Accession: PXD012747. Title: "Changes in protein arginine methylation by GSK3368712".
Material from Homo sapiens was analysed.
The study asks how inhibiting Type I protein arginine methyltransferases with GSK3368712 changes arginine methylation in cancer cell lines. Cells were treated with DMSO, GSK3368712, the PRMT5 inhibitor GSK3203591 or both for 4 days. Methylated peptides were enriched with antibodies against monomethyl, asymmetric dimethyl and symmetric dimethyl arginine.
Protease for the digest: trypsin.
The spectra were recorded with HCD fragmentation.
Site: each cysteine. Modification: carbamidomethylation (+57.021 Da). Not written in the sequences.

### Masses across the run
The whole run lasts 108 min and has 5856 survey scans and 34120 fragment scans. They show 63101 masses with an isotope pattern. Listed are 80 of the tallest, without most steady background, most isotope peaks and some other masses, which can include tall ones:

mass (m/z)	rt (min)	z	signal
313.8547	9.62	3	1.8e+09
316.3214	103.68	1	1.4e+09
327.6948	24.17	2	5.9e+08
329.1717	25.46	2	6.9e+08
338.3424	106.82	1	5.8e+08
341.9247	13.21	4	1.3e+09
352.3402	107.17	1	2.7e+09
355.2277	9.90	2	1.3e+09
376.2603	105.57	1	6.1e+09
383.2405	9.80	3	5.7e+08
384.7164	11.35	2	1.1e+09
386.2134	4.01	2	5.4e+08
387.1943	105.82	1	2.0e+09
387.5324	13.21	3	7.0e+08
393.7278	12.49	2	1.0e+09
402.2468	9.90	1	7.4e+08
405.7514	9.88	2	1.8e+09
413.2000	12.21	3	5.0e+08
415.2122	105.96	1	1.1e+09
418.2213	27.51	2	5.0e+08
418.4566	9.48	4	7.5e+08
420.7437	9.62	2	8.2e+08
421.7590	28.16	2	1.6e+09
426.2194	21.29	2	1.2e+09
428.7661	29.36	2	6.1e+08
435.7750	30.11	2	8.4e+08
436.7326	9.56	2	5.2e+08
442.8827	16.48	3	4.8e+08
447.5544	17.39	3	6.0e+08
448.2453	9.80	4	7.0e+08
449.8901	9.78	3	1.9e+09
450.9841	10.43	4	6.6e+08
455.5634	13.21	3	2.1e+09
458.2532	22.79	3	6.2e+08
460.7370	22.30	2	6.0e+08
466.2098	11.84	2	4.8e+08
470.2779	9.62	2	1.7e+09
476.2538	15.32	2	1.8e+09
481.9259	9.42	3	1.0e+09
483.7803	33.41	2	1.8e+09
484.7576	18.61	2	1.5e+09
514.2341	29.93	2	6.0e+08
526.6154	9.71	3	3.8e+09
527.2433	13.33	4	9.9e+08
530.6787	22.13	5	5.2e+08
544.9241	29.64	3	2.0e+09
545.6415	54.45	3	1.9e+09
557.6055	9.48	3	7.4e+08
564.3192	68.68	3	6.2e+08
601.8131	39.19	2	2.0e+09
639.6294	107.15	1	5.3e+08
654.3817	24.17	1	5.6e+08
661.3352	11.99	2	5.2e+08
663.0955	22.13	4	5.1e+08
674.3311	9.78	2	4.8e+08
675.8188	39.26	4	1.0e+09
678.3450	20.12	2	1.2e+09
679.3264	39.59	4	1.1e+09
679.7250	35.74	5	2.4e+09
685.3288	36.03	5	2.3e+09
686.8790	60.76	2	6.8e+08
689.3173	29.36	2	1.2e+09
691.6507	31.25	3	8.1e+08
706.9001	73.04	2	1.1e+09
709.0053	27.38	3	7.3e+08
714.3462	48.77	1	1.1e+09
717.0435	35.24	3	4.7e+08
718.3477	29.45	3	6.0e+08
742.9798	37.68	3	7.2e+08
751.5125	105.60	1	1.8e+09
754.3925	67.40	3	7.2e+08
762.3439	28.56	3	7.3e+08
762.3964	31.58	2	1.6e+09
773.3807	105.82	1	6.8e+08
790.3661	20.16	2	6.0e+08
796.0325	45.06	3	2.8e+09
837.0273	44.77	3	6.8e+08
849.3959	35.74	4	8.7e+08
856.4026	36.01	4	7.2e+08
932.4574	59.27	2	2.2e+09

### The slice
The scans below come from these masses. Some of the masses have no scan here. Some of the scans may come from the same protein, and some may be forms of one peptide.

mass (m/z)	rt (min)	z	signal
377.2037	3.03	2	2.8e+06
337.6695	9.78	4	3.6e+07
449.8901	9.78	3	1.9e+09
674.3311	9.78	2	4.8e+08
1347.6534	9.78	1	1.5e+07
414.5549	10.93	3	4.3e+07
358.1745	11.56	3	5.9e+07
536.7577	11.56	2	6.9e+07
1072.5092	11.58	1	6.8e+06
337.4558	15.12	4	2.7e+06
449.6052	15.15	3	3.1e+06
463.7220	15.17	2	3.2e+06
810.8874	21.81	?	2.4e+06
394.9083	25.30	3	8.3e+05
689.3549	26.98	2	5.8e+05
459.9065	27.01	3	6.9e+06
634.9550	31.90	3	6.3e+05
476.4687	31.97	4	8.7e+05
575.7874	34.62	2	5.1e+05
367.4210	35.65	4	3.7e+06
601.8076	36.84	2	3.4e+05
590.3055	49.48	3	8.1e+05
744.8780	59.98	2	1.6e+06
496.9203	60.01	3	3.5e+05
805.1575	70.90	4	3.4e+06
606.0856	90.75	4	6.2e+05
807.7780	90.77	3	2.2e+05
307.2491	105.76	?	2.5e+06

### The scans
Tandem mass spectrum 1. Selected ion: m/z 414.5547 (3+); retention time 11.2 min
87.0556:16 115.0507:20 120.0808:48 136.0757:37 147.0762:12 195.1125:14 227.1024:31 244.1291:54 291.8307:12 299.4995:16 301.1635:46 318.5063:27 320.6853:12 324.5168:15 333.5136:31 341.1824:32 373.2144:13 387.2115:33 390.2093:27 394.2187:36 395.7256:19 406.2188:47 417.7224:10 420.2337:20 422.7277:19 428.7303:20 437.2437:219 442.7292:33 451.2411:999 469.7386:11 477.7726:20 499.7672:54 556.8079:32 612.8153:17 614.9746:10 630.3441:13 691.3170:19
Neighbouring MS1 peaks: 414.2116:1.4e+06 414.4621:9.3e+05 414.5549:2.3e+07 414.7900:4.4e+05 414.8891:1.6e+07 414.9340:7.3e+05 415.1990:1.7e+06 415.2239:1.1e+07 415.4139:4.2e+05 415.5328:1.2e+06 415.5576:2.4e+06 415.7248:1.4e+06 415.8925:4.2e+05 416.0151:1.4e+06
Top hit: GGFGR(+28.03)GRGQPPQ
P(correct): 0.20
Runners-up: GGFGRGR(+28.03)GQPPQ, probability 0.20
Source protein: Small ribosomal subunit protein eS10 (RPS10, P46783), if the peptide is right
Peak labels, assuming the first: 147.0762 [y1], 244.1291 [y2], 341.1824 [y3], 115.0507 [b2], 387.2115 [b8^2], 451.2411 [b9^2], 499.7672 [b10^2], 227.1024 [y2-NH3], 442.7292 [b9-NH3^2], 87.0556 [a2], 195.1125 [int PP], 120.0808 [Imm-F]

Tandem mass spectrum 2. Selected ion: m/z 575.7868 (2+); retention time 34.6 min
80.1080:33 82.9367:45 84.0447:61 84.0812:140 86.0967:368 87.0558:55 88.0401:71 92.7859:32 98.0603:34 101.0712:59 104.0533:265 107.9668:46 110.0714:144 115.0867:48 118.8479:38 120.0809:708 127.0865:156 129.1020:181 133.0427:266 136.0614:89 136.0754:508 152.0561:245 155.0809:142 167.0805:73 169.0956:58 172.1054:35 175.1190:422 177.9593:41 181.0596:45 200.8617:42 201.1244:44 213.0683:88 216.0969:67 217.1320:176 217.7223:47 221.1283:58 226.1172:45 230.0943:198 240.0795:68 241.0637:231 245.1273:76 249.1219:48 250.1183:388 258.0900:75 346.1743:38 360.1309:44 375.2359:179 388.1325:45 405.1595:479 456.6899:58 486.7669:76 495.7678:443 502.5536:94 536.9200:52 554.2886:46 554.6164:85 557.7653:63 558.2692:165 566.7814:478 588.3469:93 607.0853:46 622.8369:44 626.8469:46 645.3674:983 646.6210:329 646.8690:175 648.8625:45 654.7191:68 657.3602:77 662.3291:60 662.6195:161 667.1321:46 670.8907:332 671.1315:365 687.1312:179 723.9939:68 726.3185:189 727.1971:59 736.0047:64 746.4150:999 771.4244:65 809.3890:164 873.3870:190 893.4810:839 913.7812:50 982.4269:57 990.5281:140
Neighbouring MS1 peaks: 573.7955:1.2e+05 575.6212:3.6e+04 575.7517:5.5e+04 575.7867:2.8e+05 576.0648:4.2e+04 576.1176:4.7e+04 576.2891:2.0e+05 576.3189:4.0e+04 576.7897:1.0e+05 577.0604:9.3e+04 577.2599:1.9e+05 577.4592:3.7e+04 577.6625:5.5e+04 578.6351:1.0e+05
Top hit: CPFTGNVSIR
P(correct): 0.99
Source protein: Small ribosomal subunit protein uS17 (RPS11, P62280)
Peak labels: 175.1190 [y1], 375.2359 [y3], 588.3469 [y5], 645.3674 [y6], 746.4150 [y7], 893.4810 [y8], 990.5281 [y9], 495.7678 [y9^2], 258.0900 [b2], 405.1595 [b3], 486.7669 [y9-H2O^2], 240.0795 [b2-H2O], 133.0427 [a1], 230.0943 [a2], 566.7814 [parent-H2O^2], 201.1244 [int SI], 217.1320 [int PF-CO], 221.1283 [int FT-CO], 245.1273 [int PF], 249.1219 [int FT], 346.1743 [int PFT], 86.0967 [Imm-L/I], 87.0558 [Imm-N], 120.0809 [Imm-F]

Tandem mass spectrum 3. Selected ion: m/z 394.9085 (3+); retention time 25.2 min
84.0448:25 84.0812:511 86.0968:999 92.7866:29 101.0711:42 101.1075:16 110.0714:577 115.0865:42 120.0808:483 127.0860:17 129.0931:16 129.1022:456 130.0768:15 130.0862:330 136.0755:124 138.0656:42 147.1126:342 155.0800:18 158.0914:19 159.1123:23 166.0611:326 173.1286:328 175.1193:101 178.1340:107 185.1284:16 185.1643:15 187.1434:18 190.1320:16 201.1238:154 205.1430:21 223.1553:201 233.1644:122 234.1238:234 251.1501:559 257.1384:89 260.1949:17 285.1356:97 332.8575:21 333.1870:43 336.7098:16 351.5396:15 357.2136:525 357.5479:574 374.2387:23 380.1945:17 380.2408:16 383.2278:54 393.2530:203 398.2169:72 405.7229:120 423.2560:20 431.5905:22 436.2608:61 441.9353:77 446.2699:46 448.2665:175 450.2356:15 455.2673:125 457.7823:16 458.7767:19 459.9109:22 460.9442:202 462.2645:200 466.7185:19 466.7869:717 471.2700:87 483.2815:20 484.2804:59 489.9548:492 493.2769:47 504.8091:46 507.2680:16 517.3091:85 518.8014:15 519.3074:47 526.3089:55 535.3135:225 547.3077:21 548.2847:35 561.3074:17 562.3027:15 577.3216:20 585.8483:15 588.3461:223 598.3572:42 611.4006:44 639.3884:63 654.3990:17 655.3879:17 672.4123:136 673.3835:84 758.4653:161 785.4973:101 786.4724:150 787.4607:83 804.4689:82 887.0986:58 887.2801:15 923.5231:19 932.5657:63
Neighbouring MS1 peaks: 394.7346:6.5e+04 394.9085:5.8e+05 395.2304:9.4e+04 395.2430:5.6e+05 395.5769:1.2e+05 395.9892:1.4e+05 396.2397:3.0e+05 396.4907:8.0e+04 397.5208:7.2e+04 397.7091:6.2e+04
Top hit: LHFLQR(+14.02)GGLK
P(correct): 0.99
Source protein: ATP-dependent RNA helicase DDX54 (DDX54, Q8TDD1)
Peak labels: 147.1126 [y1], 260.1949 [y2], 159.1123 [y3^2], 374.2387 [y4], 672.4123 [y6], 336.7098 [y6^2], 785.4973 [y7], 393.2530 [y7^2], 932.5657 [y8], 466.7869 [y8^2], 535.3135 [y9^2], 251.1501 [b2], 398.2169 [b3], 923.5231 [b8], 462.2645 [b8^2], 518.8014 [b9^2], 129.1022 [y1-H2O], 130.0862 [y1-NH3], 357.2136 [y4-NH3], 655.3879 [y6-NH3], 223.1553 [a2], 257.1384 [int HF-CO], 285.1356 [int HF], 84.0448 [Imm-Q-NH3], 84.0812 [Imm-K-NH3], 86.0968 [Imm-L/I], 101.0711 [Imm-Q], 101.1075 [Imm-K], 110.0714 [Imm-H], 120.0808 [Imm-F]

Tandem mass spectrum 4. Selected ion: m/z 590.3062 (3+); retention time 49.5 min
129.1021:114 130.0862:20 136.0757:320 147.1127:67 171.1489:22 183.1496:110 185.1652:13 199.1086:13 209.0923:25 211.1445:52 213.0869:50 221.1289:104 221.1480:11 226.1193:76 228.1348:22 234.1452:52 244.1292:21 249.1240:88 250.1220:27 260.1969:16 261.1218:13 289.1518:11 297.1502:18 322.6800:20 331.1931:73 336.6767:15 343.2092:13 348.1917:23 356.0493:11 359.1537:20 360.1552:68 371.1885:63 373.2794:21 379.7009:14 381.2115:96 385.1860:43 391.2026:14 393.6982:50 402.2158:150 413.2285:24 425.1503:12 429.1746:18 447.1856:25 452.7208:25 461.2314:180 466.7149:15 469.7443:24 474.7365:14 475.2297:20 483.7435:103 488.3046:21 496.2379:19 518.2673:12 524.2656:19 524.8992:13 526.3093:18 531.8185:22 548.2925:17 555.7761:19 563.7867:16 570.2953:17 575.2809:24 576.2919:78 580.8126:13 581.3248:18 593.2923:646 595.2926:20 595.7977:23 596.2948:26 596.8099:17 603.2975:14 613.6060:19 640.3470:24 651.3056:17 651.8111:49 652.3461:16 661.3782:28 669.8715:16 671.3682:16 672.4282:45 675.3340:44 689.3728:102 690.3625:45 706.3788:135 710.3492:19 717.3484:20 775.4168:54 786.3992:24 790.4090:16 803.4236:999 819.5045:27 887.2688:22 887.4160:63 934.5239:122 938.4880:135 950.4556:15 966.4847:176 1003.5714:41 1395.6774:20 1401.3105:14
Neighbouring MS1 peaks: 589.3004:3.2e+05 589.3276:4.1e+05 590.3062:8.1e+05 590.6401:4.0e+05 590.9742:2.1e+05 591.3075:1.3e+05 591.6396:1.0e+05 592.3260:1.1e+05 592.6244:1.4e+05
Top hit: YGR(+14.02)GQLNYPLPDFSK
P(correct): 0.99
Source protein: Microtubule organization protein AKNA (AKNA, Q7Z591)
Peak labels: 147.1127 [y1], 234.1452 [y2], 381.2115 [y3], 496.2379 [y4], 593.2923 [y5], 297.1502 [y5^2], 706.3788 [y6], 391.2026 [b3], 576.2919 [b5], 689.3728 [b6], 803.4236 [b7], 402.2158 [b7^2], 966.4847 [b8], 483.7435 [b8^2], 129.1021 [y1-H2O], 130.0862 [y1-NH3], 575.2809 [y5-H2O], 652.3461 [y11-H2O^2], 671.3682 [b6-H2O], 336.6767 [b6-NH3^2], 786.3992 [b7-NH3], 393.6982 [b7-NH3^2], 474.7365 [b8-H2O^2], 475.2297 [b8-NH3^2], 548.2925 [a5], 661.3782 [a6], 775.4168 [a7], 938.4880 [a8], 183.1496 [int PL-CO], 211.1445 [int PL], 213.0869 [int PD], 228.1348 [int LN], 261.1218 [int YP], 360.1552 [int PDF], 413.2285 [int GR(+14.02)GQ], 447.1856 [int PDFS], 570.2953 [int PLPDF], 136.0757 [Imm-Y]

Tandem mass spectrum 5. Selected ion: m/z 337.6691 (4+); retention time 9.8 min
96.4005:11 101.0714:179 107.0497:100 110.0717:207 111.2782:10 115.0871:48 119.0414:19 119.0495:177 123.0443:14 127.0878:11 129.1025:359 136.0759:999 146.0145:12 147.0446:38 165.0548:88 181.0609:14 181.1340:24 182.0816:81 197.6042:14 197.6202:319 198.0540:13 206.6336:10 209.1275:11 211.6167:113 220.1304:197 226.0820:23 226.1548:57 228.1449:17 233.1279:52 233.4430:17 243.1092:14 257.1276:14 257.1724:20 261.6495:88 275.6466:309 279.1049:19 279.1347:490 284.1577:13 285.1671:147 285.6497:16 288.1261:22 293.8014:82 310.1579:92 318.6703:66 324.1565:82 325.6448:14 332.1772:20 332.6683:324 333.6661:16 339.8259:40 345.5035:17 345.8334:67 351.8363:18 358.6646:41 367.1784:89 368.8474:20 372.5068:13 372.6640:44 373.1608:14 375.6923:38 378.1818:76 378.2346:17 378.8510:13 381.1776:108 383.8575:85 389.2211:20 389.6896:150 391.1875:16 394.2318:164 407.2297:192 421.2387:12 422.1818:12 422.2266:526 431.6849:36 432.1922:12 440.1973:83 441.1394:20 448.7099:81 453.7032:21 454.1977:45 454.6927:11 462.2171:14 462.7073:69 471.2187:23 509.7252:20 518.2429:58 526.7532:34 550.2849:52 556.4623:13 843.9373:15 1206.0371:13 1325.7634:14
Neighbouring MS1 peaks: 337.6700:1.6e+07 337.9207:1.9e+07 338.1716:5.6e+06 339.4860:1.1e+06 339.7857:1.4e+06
Top hit: R(+14.02)GGHQNNYKPY
P(correct): 0.99
Source protein: Heterogeneous nuclear ribonucleoprotein A/B (HNRNPAB, Q99729)
Peak labels: 182.0816 [y1], 279.1347 [y2], 407.2297 [y3], 285.6497 [y4^2], 228.1449 [b2], 285.1671 [b3], 422.2266 [b4], 211.6167 [b4^2], 550.2849 [b5], 275.6466 [b5^2], 332.6683 [b6^2], 389.6896 [b7^2], 471.2187 [b8^2], 389.2211 [y3-H2O], 324.1565 [b6-NH3^2], 381.1776 [b7-NH3^2], 462.2171 [b8-H2O^2], 462.7073 [b8-NH3^2], 526.7532 [b9-NH3^2], 257.1724 [a3], 394.2318 [a4], 226.1548 [int KP], 243.1092 [int QN], 101.0714 [Imm-Q], 110.0717 [Imm-H], 136.0759 [Imm-Y]

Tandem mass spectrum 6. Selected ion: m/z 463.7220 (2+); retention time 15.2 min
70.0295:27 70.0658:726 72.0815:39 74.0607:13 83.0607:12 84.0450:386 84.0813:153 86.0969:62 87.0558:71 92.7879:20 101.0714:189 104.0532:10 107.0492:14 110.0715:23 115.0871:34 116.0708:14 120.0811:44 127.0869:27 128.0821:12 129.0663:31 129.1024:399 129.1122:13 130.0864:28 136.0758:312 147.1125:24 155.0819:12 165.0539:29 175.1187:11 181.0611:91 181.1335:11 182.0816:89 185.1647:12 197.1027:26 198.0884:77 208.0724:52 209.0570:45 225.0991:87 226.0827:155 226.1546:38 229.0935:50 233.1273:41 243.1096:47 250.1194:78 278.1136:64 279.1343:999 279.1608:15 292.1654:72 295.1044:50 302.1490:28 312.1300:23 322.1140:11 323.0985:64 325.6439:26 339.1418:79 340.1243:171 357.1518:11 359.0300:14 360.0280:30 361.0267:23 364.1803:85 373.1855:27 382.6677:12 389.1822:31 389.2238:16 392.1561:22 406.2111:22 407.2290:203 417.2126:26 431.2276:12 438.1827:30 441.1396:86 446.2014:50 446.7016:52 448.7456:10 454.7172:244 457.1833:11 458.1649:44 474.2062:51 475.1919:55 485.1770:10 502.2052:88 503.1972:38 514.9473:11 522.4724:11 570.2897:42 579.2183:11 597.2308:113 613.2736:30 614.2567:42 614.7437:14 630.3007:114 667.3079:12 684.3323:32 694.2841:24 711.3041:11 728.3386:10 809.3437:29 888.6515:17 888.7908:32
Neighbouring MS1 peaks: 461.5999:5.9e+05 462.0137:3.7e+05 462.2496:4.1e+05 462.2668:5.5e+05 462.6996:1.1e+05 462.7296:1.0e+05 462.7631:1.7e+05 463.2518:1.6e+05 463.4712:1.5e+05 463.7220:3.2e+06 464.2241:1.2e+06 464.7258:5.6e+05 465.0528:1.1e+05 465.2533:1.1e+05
Relative to scan 5, this peptide measures about 421.22 Da lighter. Recurring here: that scan's y1, y2 and y3.
Top hit: QNNYKPY
P(correct): 0.98
Source protein: Heterogeneous nuclear ribonucleoprotein A/B (HNRNPAB, Q99729)
Peak labels: 182.0816 [y1], 279.1343 [y2], 407.2290 [y3], 570.2897 [y4], 684.3323 [y5], 243.1096 [b2], 357.1518 [b3], 373.1855 [b6^2], 667.3079 [y5-NH3], 225.0991 [b2-H2O], 226.0827 [b2-NH3], 339.1418 [b3-H2O], 340.1243 [b3-NH3], 502.2052 [b4-H2O], 630.3007 [b5-H2O], 728.3386 [b6-NH3], 364.1803 [b6-H2O^2], 101.0714 [a1], 454.7172 [parent-H2O^2], 226.1546 [int KP], 229.0935 [int NN], 250.1194 [int NY-CO], 278.1136 [int NY], 292.1654 [int YK], 392.1561 [int NNY], 406.2111 [int NYK], 70.0658 [Imm-P], 84.0450 [Imm-Q-NH3], 84.0813 [Imm-K-NH3], 87.0558 [Imm-N], 136.0758 [Imm-Y]

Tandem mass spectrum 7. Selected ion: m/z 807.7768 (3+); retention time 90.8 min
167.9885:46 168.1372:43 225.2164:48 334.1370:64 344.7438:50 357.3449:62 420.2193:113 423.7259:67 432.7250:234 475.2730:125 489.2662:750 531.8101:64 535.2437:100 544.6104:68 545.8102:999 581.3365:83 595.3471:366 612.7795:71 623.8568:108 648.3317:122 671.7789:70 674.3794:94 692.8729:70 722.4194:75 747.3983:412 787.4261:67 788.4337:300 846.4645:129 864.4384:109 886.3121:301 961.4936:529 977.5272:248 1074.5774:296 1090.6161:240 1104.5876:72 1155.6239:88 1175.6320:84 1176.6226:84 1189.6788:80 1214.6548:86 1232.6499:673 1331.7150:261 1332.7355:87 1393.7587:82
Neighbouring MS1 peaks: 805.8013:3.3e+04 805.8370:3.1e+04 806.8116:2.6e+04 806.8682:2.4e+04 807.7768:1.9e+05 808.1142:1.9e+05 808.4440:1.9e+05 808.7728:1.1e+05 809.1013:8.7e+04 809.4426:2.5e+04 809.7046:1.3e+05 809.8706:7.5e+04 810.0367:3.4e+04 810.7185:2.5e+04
Top hit: GHGR(+14.02)GGGLTGLLVGTLDVVLDSSAR
P(correct): 0.99
Source protein: TBC1 domain family member 9B (TBC1D9B, Q66K14)
Peak labels: 420.2193 [y4], 535.2437 [y5], 648.3317 [y6], 747.3983 [y7], 846.4645 [y8], 961.4936 [y9], 1074.5774 [y10], 1175.6320 [y11], 1232.6499 [y12], 1331.7150 [y13], 864.4384 [b10], 432.7250 [b10^2], 977.5272 [b11], 489.2662 [b11^2], 1090.6161 [b12], 545.8102 [b12^2], 1189.6788 [b13], 595.3471 [b13^2], 623.8568 [b14^2], 674.3794 [b15^2], 788.4337 [b17^2]

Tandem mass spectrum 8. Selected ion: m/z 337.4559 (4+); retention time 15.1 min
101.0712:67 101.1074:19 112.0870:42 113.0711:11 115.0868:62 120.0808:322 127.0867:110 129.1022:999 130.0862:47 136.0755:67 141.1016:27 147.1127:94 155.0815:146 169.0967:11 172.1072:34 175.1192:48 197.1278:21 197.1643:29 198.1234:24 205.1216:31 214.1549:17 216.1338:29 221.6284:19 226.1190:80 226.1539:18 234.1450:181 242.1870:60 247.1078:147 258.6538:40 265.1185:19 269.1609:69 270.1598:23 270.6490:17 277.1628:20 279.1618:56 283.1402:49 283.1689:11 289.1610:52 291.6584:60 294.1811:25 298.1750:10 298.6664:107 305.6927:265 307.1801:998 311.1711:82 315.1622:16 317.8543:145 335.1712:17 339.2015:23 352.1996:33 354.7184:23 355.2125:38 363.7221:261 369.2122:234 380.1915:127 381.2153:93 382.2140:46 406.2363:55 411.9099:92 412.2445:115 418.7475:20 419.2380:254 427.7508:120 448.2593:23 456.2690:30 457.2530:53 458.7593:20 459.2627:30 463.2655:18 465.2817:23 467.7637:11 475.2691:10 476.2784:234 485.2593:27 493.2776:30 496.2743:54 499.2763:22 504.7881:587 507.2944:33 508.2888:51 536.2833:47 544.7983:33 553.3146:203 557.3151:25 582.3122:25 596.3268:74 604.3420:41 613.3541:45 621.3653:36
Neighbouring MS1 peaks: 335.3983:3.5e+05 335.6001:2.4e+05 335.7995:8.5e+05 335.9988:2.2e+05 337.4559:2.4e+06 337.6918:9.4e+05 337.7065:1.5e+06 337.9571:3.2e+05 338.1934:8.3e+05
Top hit: LKPGPQLPGR(+14.02)GGR
P(correct): 0.99
Source protein: Transcription factor SOX-12 (SOX12, O15370)
Peak labels: 175.1192 [y1], 289.1610 [y3], 258.6538 [y5^2], 613.3541 [y6], 307.1801 [y6^2], 205.1216 [y6^3], 363.7221 [y7^2], 427.7508 [y8^2], 476.2784 [y9^2], 317.8543 [y9^3], 504.7881 [y10^2], 553.3146 [y11^2], 369.2122 [y11^3], 277.1628 [y11^4], 411.9099 [y12^3], 242.1870 [b2], 621.3653 [b6], 221.6284 [y4-NH3^2], 499.2763 [y5-NH3], 596.3268 [y6-NH3], 298.6664 [y6-NH3^2], 355.2125 [y7-NH3^2], 419.2380 [y8-NH3^2], 467.7637 [y9-NH3^2], 496.2743 [y10-NH3^2], 544.7983 [y11-NH3^2], 604.3420 [b6-NH3], 127.0867 [int PG-CO], 155.0815 [int PG], 198.1234 [int PQ-CO], 226.1190 [int PQ], 226.1539 [int KP], 283.1402 [int GPQ], 339.2015 [int PQL], 380.1915 [int PGPQ], 493.2776 [int PGPQL], 101.0712 [Imm-Q], 101.1074 [Imm-K], 112.0870 [Imm-R-NH3], 412.2445 [y12^3 M+1]

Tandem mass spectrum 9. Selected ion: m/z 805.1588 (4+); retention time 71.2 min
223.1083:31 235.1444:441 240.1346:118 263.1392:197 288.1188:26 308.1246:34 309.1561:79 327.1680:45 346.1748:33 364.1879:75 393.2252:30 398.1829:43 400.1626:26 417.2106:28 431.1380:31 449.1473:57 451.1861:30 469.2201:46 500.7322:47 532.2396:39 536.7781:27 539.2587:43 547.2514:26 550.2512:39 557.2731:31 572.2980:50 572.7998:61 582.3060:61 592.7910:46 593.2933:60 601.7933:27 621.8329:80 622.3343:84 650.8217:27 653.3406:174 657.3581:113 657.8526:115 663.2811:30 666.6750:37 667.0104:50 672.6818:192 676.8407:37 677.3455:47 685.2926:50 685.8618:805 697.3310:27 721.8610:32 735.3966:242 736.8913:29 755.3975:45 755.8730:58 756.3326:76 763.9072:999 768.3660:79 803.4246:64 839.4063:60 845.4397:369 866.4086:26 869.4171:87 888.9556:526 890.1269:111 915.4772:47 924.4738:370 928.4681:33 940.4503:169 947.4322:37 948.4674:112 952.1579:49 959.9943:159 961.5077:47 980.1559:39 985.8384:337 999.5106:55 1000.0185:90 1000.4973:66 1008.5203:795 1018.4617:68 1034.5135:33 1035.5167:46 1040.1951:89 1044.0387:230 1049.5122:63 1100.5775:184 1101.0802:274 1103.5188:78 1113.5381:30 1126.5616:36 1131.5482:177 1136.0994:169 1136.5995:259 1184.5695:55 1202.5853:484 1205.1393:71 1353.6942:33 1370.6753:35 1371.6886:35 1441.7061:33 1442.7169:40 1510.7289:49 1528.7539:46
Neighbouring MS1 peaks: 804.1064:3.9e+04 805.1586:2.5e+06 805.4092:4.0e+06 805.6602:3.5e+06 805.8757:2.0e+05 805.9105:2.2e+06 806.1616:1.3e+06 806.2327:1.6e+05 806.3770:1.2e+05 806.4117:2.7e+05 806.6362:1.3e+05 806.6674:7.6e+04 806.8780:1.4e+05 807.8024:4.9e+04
Top hit: VYTADPYHALAPAASYGVGAVASLYR(+14.02)GGYSR
P(correct): 0.98
Source protein: RNA binding protein fox-1 homolog 2 (RBFOX2, O43251)
Peak labels: 539.2587 [y5], 536.7781 [y9^2], 572.2980 [y10^2], 621.8329 [y11^2], 657.3581 [y12^2], 685.8618 [y13^2], 735.3966 [y14^2], 763.9072 [y15^2], 845.4397 [y16^2], 888.9556 [y17^2], 924.4738 [y18^2], 959.9943 [y19^2], 1008.5203 [y20^2], 672.6818 [y20^3], 1044.0387 [y21^2], 1100.5775 [y22^2], 1136.0994 [y23^2], 803.4246 [y24^3], 890.1269 [y26^3], 928.4681 [y27^3], 985.8384 [y29^3], 263.1392 [b2], 364.1879 [b3], 550.2512 [b5], 947.4322 [b8], 1018.4617 [b9], 1131.5482 [b10], 1202.5853 [b11], 601.7933 [b11^2], 1370.6753 [b13], 1441.7061 [b14], 1528.7539 [b15], 1126.5616 [y10-NH3], 1353.6942 [y13-NH3], 677.3455 [y13-NH3^2], 755.3975 [y15-NH3^2], 915.4772 [y18-H2O^2], 999.5106 [y20-H2O^2], 1035.5167 [y21-NH3^2], 346.1748 [b3-H2O], 417.2106 [b4-H2O], 532.2396 [b5-H2O], 500.7322 [b9-H2O^2], 1113.5381 [b10-H2O], 557.2731 [b10-H2O^2], 1184.5695 [b11-H2O], 592.7910 [b11-H2O^2], 676.8407 [b13-H2O^2], 1510.7289 [b15-H2O], 755.8730 [b15-H2O^2], 235.1444 [a2], 240.1346 [int APA], 288.1188 [int TAD], 308.1246 [int SYG], 327.1680 [int PAAS], 393.2252 [int HALA], 398.1829 [int PYH], 451.1861 [int YTAD], 469.2201 [int PYHA], 547.2514 [int PAASYG], 582.3060 [int PYHAL], 653.3406 [int PYHALA], 572.7998 [y10^2 M+1], 593.2933 [b11-H2O^2 M+1], 622.3343 [y11^2 M+1], 1000.0185 [y20-H2O^2 M+1], 1101.0802 [y22^2 M+1], 1136.5995 [y23^2 M+1], 1371.6886 [b13 M+1], 1442.7169 [b14 M+1]

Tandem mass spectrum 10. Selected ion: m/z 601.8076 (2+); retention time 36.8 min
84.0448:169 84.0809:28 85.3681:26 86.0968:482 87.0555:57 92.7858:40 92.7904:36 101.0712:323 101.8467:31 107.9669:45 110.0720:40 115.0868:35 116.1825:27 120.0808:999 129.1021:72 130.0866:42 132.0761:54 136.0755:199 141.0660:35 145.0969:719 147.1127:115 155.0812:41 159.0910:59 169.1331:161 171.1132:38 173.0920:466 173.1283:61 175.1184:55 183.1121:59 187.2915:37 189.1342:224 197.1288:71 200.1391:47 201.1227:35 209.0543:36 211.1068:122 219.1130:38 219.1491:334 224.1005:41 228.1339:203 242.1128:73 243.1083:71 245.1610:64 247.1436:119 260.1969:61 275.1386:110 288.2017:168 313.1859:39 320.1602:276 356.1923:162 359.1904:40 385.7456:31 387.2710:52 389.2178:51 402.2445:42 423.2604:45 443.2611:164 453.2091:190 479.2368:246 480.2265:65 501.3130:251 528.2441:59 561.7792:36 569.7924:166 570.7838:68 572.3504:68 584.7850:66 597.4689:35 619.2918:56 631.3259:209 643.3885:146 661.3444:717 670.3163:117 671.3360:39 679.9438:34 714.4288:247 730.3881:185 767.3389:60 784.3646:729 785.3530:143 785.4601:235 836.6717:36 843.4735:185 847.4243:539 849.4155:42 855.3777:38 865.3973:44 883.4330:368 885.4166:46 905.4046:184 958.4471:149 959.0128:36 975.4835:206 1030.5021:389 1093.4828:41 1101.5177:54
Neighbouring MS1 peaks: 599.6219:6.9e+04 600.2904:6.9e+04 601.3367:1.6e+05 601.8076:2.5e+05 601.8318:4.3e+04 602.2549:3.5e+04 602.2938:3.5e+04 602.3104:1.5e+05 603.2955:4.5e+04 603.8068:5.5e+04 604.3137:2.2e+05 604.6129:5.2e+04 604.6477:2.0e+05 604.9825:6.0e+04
Top hit: LNQWCNVVR(+14.02)
P(correct): 0.99
Source protein: Bifunctional glutamate/proline--tRNA ligase (EPRS1, P07814)
Peak labels: 189.1342 [y1], 288.2017 [y2], 387.2710 [y3], 501.3130 [y4], 661.3444 [y5], 847.4243 [y6], 975.4835 [y7], 228.1339 [b2], 356.1923 [b3], 958.4471 [y7-NH3], 211.1068 [b2-NH3], 200.1391 [a2], 313.1859 [int NVV], 84.0448 [Imm-Q-NH3], 86.0968 [Imm-L/I], 87.0555 [Imm-N], 101.0712 [Imm-Q], 159.0910 [Imm-W]

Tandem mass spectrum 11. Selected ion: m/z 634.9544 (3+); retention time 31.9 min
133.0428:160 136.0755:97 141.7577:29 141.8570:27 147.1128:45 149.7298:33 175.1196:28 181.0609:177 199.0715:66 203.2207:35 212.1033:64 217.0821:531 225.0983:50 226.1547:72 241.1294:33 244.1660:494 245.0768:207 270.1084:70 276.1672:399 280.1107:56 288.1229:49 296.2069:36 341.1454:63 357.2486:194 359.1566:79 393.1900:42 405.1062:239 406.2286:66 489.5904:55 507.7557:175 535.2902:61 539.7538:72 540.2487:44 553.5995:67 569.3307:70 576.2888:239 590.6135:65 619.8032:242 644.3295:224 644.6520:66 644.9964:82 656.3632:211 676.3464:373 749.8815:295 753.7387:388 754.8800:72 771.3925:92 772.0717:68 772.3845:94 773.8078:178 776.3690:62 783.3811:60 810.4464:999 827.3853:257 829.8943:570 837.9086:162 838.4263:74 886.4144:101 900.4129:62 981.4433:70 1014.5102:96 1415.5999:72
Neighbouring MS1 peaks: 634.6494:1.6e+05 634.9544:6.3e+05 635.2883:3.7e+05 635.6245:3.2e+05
Top hit: N(+0.98)ECFLSHKDDSPDLPK
P(correct): 0.98
Source protein: Albumin (ALB, P02769, Bos taurus), a common contaminant
Peak labels: 147.1128 [y1], 244.1660 [y2], 357.2486 [y3], 569.3307 [y5], 656.3632 [y6], 771.3925 [y7], 886.4144 [y8], 1014.5102 [y9], 507.7557 [y9^2], 576.2888 [y10^2], 619.8032 [y11^2], 676.3464 [y12^2], 749.8815 [y13^2], 829.8943 [y14^2], 553.5995 [y14^3], 245.0768 [b2], 405.1062 [b3], 773.8078 [b13^2], 226.1547 [y2-H2O], 276.1672 [y5-H2O^2], 217.0821 [a2], 225.0983 [int SH], 359.1566 [int KDD], 133.0428 [Imm-C(cam)]

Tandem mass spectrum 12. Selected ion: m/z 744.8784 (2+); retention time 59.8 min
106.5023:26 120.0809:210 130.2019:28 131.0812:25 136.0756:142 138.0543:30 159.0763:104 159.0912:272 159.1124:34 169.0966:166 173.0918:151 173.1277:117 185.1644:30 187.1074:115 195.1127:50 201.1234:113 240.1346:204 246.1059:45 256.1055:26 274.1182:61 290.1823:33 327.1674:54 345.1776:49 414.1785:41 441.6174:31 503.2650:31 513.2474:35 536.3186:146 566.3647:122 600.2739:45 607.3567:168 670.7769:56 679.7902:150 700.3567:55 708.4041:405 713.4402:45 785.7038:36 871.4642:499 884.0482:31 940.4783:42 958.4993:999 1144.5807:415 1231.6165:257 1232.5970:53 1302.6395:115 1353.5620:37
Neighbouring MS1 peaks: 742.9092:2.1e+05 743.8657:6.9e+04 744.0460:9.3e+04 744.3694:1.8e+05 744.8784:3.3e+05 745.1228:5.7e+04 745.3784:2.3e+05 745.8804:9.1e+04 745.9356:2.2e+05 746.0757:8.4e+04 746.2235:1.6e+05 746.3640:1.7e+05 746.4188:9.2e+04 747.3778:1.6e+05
Top hit: VSASWSYTAFVTR(+14.02)
P(correct): 0.99
Source protein: RCC1 domain-containing protein 1 (RCCD1, A6NED2)
Peak labels: 290.1823 [y2], 536.3186 [y4], 607.3567 [y5], 708.4041 [y6], 871.4642 [y7], 958.4993 [y8], 1144.5807 [y9], 1231.6165 [y10], 1302.6395 [y11], 187.1074 [b2], 345.1776 [b4], 940.4783 [y8-H2O], 169.0966 [b2-H2O], 240.1346 [b3-H2O], 327.1674 [b4-H2O], 513.2474 [b5-H2O], 600.2739 [b6-H2O], 159.1124 [a2], 131.0812 [int SA-CO], 159.0763 [int SA], 173.0918 [int TA], 173.1277 [int VT-CO], 201.1234 [int VT], 274.1182 [int SW], 120.0809 [Imm-F], 136.0756 [Imm-Y], 159.0912 [Imm-W]

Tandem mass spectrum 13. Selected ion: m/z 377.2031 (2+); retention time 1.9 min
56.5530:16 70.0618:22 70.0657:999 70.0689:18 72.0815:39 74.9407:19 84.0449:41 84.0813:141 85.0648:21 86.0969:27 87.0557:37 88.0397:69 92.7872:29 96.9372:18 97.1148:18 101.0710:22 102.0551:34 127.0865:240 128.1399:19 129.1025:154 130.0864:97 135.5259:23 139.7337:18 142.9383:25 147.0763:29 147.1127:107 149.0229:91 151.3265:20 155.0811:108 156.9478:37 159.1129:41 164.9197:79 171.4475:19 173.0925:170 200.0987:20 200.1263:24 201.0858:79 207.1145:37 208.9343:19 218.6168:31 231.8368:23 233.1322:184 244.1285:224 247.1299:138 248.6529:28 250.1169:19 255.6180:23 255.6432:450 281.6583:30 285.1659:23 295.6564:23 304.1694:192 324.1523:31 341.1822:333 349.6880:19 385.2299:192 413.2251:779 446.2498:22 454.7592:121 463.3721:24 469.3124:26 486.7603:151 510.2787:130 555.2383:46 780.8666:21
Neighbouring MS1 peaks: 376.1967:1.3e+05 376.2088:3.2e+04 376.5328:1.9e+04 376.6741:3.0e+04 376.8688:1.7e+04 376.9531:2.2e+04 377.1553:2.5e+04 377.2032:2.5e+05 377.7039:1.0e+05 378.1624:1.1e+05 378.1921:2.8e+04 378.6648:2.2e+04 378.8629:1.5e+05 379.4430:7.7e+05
Top hit: GR(+14.02)GQPPQ
P(correct): 0.80
Source protein: Small ribosomal subunit protein eS10 (RPS10, P46783) (or a close relative), if the peptide is right
Peak labels: 147.0763 [y1], 244.1285 [y2], 341.1822 [y3], 285.1659 [b3], 413.2251 [b4], 207.1145 [b4^2], 510.2787 [b5], 255.6432 [b5^2], 304.1694 [b6^2], 324.1523 [y3-NH3], 247.1299 [b5-NH3^2], 295.6564 [b6-NH3^2], 385.2299 [a4], 70.0657 [Imm-P], 84.0449 [Imm-Q-NH3], 101.0710 [Imm-Q]

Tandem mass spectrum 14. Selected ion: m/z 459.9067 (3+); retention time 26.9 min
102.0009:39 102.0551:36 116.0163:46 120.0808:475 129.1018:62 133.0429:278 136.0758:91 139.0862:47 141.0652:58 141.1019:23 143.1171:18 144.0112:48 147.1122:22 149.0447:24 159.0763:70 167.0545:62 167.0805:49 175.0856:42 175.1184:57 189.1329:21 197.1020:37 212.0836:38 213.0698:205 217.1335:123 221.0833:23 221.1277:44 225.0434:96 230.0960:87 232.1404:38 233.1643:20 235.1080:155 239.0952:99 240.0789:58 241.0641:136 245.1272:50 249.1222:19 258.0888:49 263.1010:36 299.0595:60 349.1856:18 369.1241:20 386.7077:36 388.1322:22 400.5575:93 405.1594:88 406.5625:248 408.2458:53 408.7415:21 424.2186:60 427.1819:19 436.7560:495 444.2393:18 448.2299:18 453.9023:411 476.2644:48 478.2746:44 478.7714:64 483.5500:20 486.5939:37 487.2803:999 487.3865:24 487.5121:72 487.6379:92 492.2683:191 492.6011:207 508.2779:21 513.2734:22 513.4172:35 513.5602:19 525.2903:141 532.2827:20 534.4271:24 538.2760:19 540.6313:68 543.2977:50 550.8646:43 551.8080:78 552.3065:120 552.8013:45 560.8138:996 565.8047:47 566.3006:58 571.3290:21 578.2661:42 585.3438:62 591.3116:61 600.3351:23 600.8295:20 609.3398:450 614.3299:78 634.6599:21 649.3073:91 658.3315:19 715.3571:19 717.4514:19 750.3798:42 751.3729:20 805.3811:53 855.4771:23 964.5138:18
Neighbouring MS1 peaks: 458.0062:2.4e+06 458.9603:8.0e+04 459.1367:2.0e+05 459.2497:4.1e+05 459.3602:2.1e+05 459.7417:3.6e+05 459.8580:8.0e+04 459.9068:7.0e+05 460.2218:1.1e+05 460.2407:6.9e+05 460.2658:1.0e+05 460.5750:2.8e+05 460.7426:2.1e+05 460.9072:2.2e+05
Relative to scan 2, the neutral mass is about 227.14 Da heavier. Shared peaks include that scan's b2, b3 and y1. Moved by the same mass, divided by the ion's charge: that scan's y9^2 to 609.3398 (y11^2 here).
Top hit: CPFTGNVSIR(+14.02)GR
P(correct): 0.99
Source protein: Small ribosomal subunit protein uS17 (RPS11, P62280)
Peak labels: 175.1184 [y1], 232.1404 [y2], 408.2458 [y7^2], 436.7560 [y8^2], 487.2803 [y9^2], 560.8138 [y10^2], 609.3398 [y11^2], 406.5625 [y11^3], 258.0888 [b2], 405.1594 [b3], 585.3438 [y5-NH3], 855.4771 [y8-NH3], 478.2746 [y9-H2O^2], 478.7714 [y9-NH3^2], 551.8080 [y10-H2O^2], 552.3065 [y10-NH3^2], 600.3351 [y11-H2O^2], 600.8295 [y11-NH3^2], 240.0789 [b2-H2O], 133.0429 [a1], 230.0960 [a2], 453.9023 [parent-H2O^3], 141.0652 [int TG-H2O], 159.0763 [int TG], 217.1335 [int PF-CO], 221.1277 [int FT-CO], 245.1272 [int PF], 249.1222 [int FT], 120.0808 [Imm-F]

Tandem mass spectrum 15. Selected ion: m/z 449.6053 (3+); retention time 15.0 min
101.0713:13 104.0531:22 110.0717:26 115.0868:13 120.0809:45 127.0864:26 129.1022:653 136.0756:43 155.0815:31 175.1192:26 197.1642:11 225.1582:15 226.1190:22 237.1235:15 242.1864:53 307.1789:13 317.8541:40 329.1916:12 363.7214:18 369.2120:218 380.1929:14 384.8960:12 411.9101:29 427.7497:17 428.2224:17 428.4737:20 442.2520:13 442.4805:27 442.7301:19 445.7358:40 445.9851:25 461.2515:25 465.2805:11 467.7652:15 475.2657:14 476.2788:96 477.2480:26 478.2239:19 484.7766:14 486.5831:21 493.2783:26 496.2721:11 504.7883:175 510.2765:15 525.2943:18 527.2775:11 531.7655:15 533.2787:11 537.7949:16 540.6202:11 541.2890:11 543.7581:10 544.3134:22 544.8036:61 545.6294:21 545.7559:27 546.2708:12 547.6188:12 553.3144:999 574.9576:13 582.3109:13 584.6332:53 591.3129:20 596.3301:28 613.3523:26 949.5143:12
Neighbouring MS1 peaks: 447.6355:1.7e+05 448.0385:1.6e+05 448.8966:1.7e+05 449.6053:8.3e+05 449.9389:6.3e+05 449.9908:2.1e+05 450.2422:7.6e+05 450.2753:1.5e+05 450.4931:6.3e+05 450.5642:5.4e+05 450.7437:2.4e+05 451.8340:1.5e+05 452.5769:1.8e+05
Same neutral mass as scan 8, at another charge and at about the same time. Shared peaks include that scan's y6^2, y7^2, y8^2, y9^2, y10^2, y11^2, y11^3 and y12^3.
Top hit: LKPGPQLPGR(+14.02)GGR
P(correct): 0.98
Source protein: Transcription factor SOX-12 (SOX12, O15370)
Peak labels: 175.1192 [y1], 613.3523 [y6], 307.1789 [y6^2], 363.7214 [y7^2], 427.7497 [y8^2], 476.2788 [y9^2], 504.7883 [y10^2], 553.3144 [y11^2], 369.2120 [y11^3], 411.9101 [y12^3], 242.1864 [b2], 442.2520 [y4-NH3], 596.3301 [y6-NH3], 467.7652 [y9-NH3^2], 496.2721 [y10-NH3^2], 544.8036 [y11-NH3^2], 225.1582 [b2-NH3], 127.0864 [int PG-CO], 155.0815 [int PG], 226.1190 [int PQ], 380.1929 [int PGPQ], 493.2783 [int PGPQL], 101.0713 [Imm-Q]

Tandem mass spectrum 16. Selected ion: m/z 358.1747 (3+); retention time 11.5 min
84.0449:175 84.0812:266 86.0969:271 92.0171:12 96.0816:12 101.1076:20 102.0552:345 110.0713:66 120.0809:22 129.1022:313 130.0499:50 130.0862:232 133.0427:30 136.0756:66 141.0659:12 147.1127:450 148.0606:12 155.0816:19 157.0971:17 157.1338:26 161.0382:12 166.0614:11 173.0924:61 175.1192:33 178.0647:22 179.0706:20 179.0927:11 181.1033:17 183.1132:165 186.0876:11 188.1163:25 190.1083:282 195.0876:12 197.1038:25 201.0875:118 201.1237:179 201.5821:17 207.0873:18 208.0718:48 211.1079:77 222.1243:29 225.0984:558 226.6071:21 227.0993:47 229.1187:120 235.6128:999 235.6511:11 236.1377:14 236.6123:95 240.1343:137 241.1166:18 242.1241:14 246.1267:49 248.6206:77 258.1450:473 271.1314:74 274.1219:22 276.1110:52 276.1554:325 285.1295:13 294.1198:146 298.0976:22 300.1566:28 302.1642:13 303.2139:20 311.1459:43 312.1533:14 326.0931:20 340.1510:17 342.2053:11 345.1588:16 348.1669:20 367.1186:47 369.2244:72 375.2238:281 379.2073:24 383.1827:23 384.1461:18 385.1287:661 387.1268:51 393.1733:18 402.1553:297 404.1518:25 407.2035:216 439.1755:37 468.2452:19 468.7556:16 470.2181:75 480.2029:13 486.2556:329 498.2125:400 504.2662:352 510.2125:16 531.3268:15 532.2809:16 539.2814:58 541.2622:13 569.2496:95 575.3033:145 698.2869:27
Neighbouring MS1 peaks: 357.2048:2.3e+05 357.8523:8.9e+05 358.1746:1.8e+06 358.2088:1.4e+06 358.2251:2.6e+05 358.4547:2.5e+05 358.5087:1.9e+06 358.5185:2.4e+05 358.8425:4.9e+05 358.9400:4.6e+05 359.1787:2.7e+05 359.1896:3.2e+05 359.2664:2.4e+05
Top hit: SHCIAEVEK
P(correct): 0.99
Source protein: Albumin (ALB, P02769, Bos taurus), a common contaminant
Peak labels: 147.1127 [y1], 276.1554 [y2], 375.2238 [y3], 188.1163 [y3^2], 504.2662 [y4], 575.3033 [y5], 225.0984 [b2], 385.1287 [b3], 498.2125 [b4], 569.2496 [b5], 285.1295 [b5^2], 698.2869 [b6], 129.1022 [y1-H2O], 130.0862 [y1-NH3], 258.1450 [y2-H2O], 486.2556 [y4-H2O], 207.0873 [b2-H2O], 367.1186 [b3-H2O], 480.2029 [b4-H2O], 197.1038 [a2], 470.2181 [a4], 173.0924 [int AE-CO], 201.0875 [int AE], 201.1237 [int EV-CO], 211.1079 [int EV-H2O], 229.1187 [int EV], 246.1267 [int CI-CO], 274.1219 [int CI], 298.0976 [int HC], 300.1566 [int AEV], 345.1588 [int CIA], 84.0449 [Imm-E-H2O], 84.0812 [Imm-K-NH3], 86.0969 [Imm-L/I], 101.1076 [Imm-K], 102.0552 [Imm-E], 110.0713 [Imm-H], 133.0427 [Imm-C(cam)]

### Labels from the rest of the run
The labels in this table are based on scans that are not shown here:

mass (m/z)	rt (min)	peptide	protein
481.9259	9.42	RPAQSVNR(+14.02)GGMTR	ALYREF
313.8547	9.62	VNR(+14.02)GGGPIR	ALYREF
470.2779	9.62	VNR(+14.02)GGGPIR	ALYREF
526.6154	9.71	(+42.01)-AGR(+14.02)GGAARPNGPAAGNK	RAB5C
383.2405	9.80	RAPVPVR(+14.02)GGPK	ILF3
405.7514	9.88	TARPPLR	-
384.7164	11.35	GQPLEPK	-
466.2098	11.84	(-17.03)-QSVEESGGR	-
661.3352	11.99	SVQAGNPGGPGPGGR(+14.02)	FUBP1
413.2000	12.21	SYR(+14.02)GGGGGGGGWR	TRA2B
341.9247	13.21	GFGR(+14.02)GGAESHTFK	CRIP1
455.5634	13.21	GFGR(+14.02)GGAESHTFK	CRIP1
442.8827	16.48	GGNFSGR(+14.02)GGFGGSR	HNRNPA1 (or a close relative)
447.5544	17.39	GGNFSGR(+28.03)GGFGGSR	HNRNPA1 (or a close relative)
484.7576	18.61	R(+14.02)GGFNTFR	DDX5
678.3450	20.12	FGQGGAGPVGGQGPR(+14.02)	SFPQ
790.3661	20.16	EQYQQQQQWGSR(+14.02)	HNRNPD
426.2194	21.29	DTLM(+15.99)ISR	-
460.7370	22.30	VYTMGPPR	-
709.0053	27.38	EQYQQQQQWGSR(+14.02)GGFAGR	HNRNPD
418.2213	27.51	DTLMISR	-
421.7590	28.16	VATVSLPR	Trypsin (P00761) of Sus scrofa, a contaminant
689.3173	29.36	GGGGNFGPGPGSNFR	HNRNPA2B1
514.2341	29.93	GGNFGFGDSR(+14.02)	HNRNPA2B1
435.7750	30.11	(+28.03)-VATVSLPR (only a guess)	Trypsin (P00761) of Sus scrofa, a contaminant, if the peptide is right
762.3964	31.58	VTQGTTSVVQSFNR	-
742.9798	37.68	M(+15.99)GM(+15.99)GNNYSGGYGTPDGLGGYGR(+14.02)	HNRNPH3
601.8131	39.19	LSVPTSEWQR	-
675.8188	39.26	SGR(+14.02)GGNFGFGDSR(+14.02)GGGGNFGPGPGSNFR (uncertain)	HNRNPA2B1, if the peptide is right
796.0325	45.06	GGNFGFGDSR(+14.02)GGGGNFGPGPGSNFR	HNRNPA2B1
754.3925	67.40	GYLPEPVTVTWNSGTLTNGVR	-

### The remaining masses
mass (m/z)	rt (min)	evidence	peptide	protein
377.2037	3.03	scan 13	GR(+14.02)GQPPQ (uncertain)	RPS10 (or a close relative), if the peptide is right
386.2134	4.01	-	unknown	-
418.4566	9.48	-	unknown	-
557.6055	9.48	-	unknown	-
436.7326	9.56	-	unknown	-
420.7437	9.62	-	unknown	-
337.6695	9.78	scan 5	R(+14.02)GGHQNNYKPY	HNRNPAB
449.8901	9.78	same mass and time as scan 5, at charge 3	R(+14.02)GGHQNNYKPY	HNRNPAB
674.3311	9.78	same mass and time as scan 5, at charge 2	R(+14.02)GGHQNNYKPY	HNRNPAB
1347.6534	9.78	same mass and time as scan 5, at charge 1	R(+14.02)GGHQNNYKPY	HNRNPAB
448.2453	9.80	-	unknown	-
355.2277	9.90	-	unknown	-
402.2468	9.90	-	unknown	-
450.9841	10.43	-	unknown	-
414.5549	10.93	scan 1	GGFGR(+28.03)GRGQPPQ (only a guess)	RPS10, if the peptide is right
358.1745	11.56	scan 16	SHCIAEVEK	ALB of Bos taurus, a contaminant
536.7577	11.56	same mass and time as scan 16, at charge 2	SHCIAEVEK	ALB of Bos taurus, a contaminant
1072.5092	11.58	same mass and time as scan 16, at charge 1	SHCIAEVEK	ALB of Bos taurus, a contaminant
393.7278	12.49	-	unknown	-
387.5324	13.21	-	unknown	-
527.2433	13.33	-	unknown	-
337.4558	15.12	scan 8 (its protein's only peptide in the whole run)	LKPGPQLPGR(+14.02)GGR	SOX12 (rests on one peptide)
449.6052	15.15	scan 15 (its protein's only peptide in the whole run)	LKPGPQLPGR(+14.02)GGR	SOX12 (rests on one peptide)
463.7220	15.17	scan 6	QNNYKPY	HNRNPAB
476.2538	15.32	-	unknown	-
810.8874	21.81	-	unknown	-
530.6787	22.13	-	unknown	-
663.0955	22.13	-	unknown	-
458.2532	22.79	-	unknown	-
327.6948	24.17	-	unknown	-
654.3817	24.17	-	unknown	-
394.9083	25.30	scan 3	LHFLQR(+14.02)GGLK	DDX54
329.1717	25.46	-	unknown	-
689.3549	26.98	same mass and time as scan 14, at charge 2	CPFTGNVSIR(+14.02)GR	RPS11
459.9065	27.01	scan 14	CPFTGNVSIR(+14.02)GR	RPS11
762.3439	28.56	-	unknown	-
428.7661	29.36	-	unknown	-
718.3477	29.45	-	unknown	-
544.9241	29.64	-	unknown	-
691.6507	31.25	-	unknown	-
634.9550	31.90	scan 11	N(+0.98)ECFLSHKDDSPDLPK	ALB of Bos taurus, a contaminant
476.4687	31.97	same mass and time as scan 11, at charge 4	N(+0.98)ECFLSHKDDSPDLPK	ALB of Bos taurus, a contaminant
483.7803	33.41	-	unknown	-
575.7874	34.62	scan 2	CPFTGNVSIR	RPS11
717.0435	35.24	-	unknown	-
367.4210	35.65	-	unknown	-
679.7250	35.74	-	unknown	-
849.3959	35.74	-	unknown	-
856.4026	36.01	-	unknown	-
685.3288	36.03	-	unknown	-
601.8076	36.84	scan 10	LNQWCNVVR(+14.02)	EPRS1
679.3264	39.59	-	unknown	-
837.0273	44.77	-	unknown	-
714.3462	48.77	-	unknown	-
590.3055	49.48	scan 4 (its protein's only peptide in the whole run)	YGR(+14.02)GQLNYPLPDFSK	AKNA (rests on one peptide)
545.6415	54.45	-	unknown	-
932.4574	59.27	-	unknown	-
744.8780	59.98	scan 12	VSASWSYTAFVTR(+14.02)	RCCD1
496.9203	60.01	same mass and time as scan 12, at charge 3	VSASWSYTAFVTR(+14.02)	RCCD1
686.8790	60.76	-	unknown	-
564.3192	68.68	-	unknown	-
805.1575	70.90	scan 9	VYTADPYHALAPAASYGVGAVASLYR(+14.02)GGYSR	RBFOX2
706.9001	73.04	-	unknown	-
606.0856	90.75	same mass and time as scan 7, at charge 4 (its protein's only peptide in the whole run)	GHGR(+14.02)GGGLTGLLVGTLDVVLDSSAR	TBC1D9B (rests on one peptide)
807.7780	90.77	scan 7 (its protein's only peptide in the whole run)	GHGR(+14.02)GGGLTGLLVGTLDVVLDSSAR	TBC1D9B (rests on one peptide)
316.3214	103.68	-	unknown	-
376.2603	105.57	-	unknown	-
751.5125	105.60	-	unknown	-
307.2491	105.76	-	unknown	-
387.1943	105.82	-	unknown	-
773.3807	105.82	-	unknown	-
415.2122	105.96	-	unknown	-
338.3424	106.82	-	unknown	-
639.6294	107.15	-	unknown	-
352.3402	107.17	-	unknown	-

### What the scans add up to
- Scans 2 and 14: 2 peptides of Small ribosomal subunit protein uS17 (RPS11, P62280). These scans cover residues 60-71 of its 158 residues.
- Scans 5 and 6: 2 peptides of Heterogeneous nuclear ribonucleoprotein A/B (HNRNPAB, Q99729). These scans cover residues 322-332 of its 332 residues.
- Scans 11 and 16: 2 peptides of Albumin (ALB, P02769, Bos taurus), a common contaminant. These scans cover residues 123-138 and 310-318 of its 607 residues.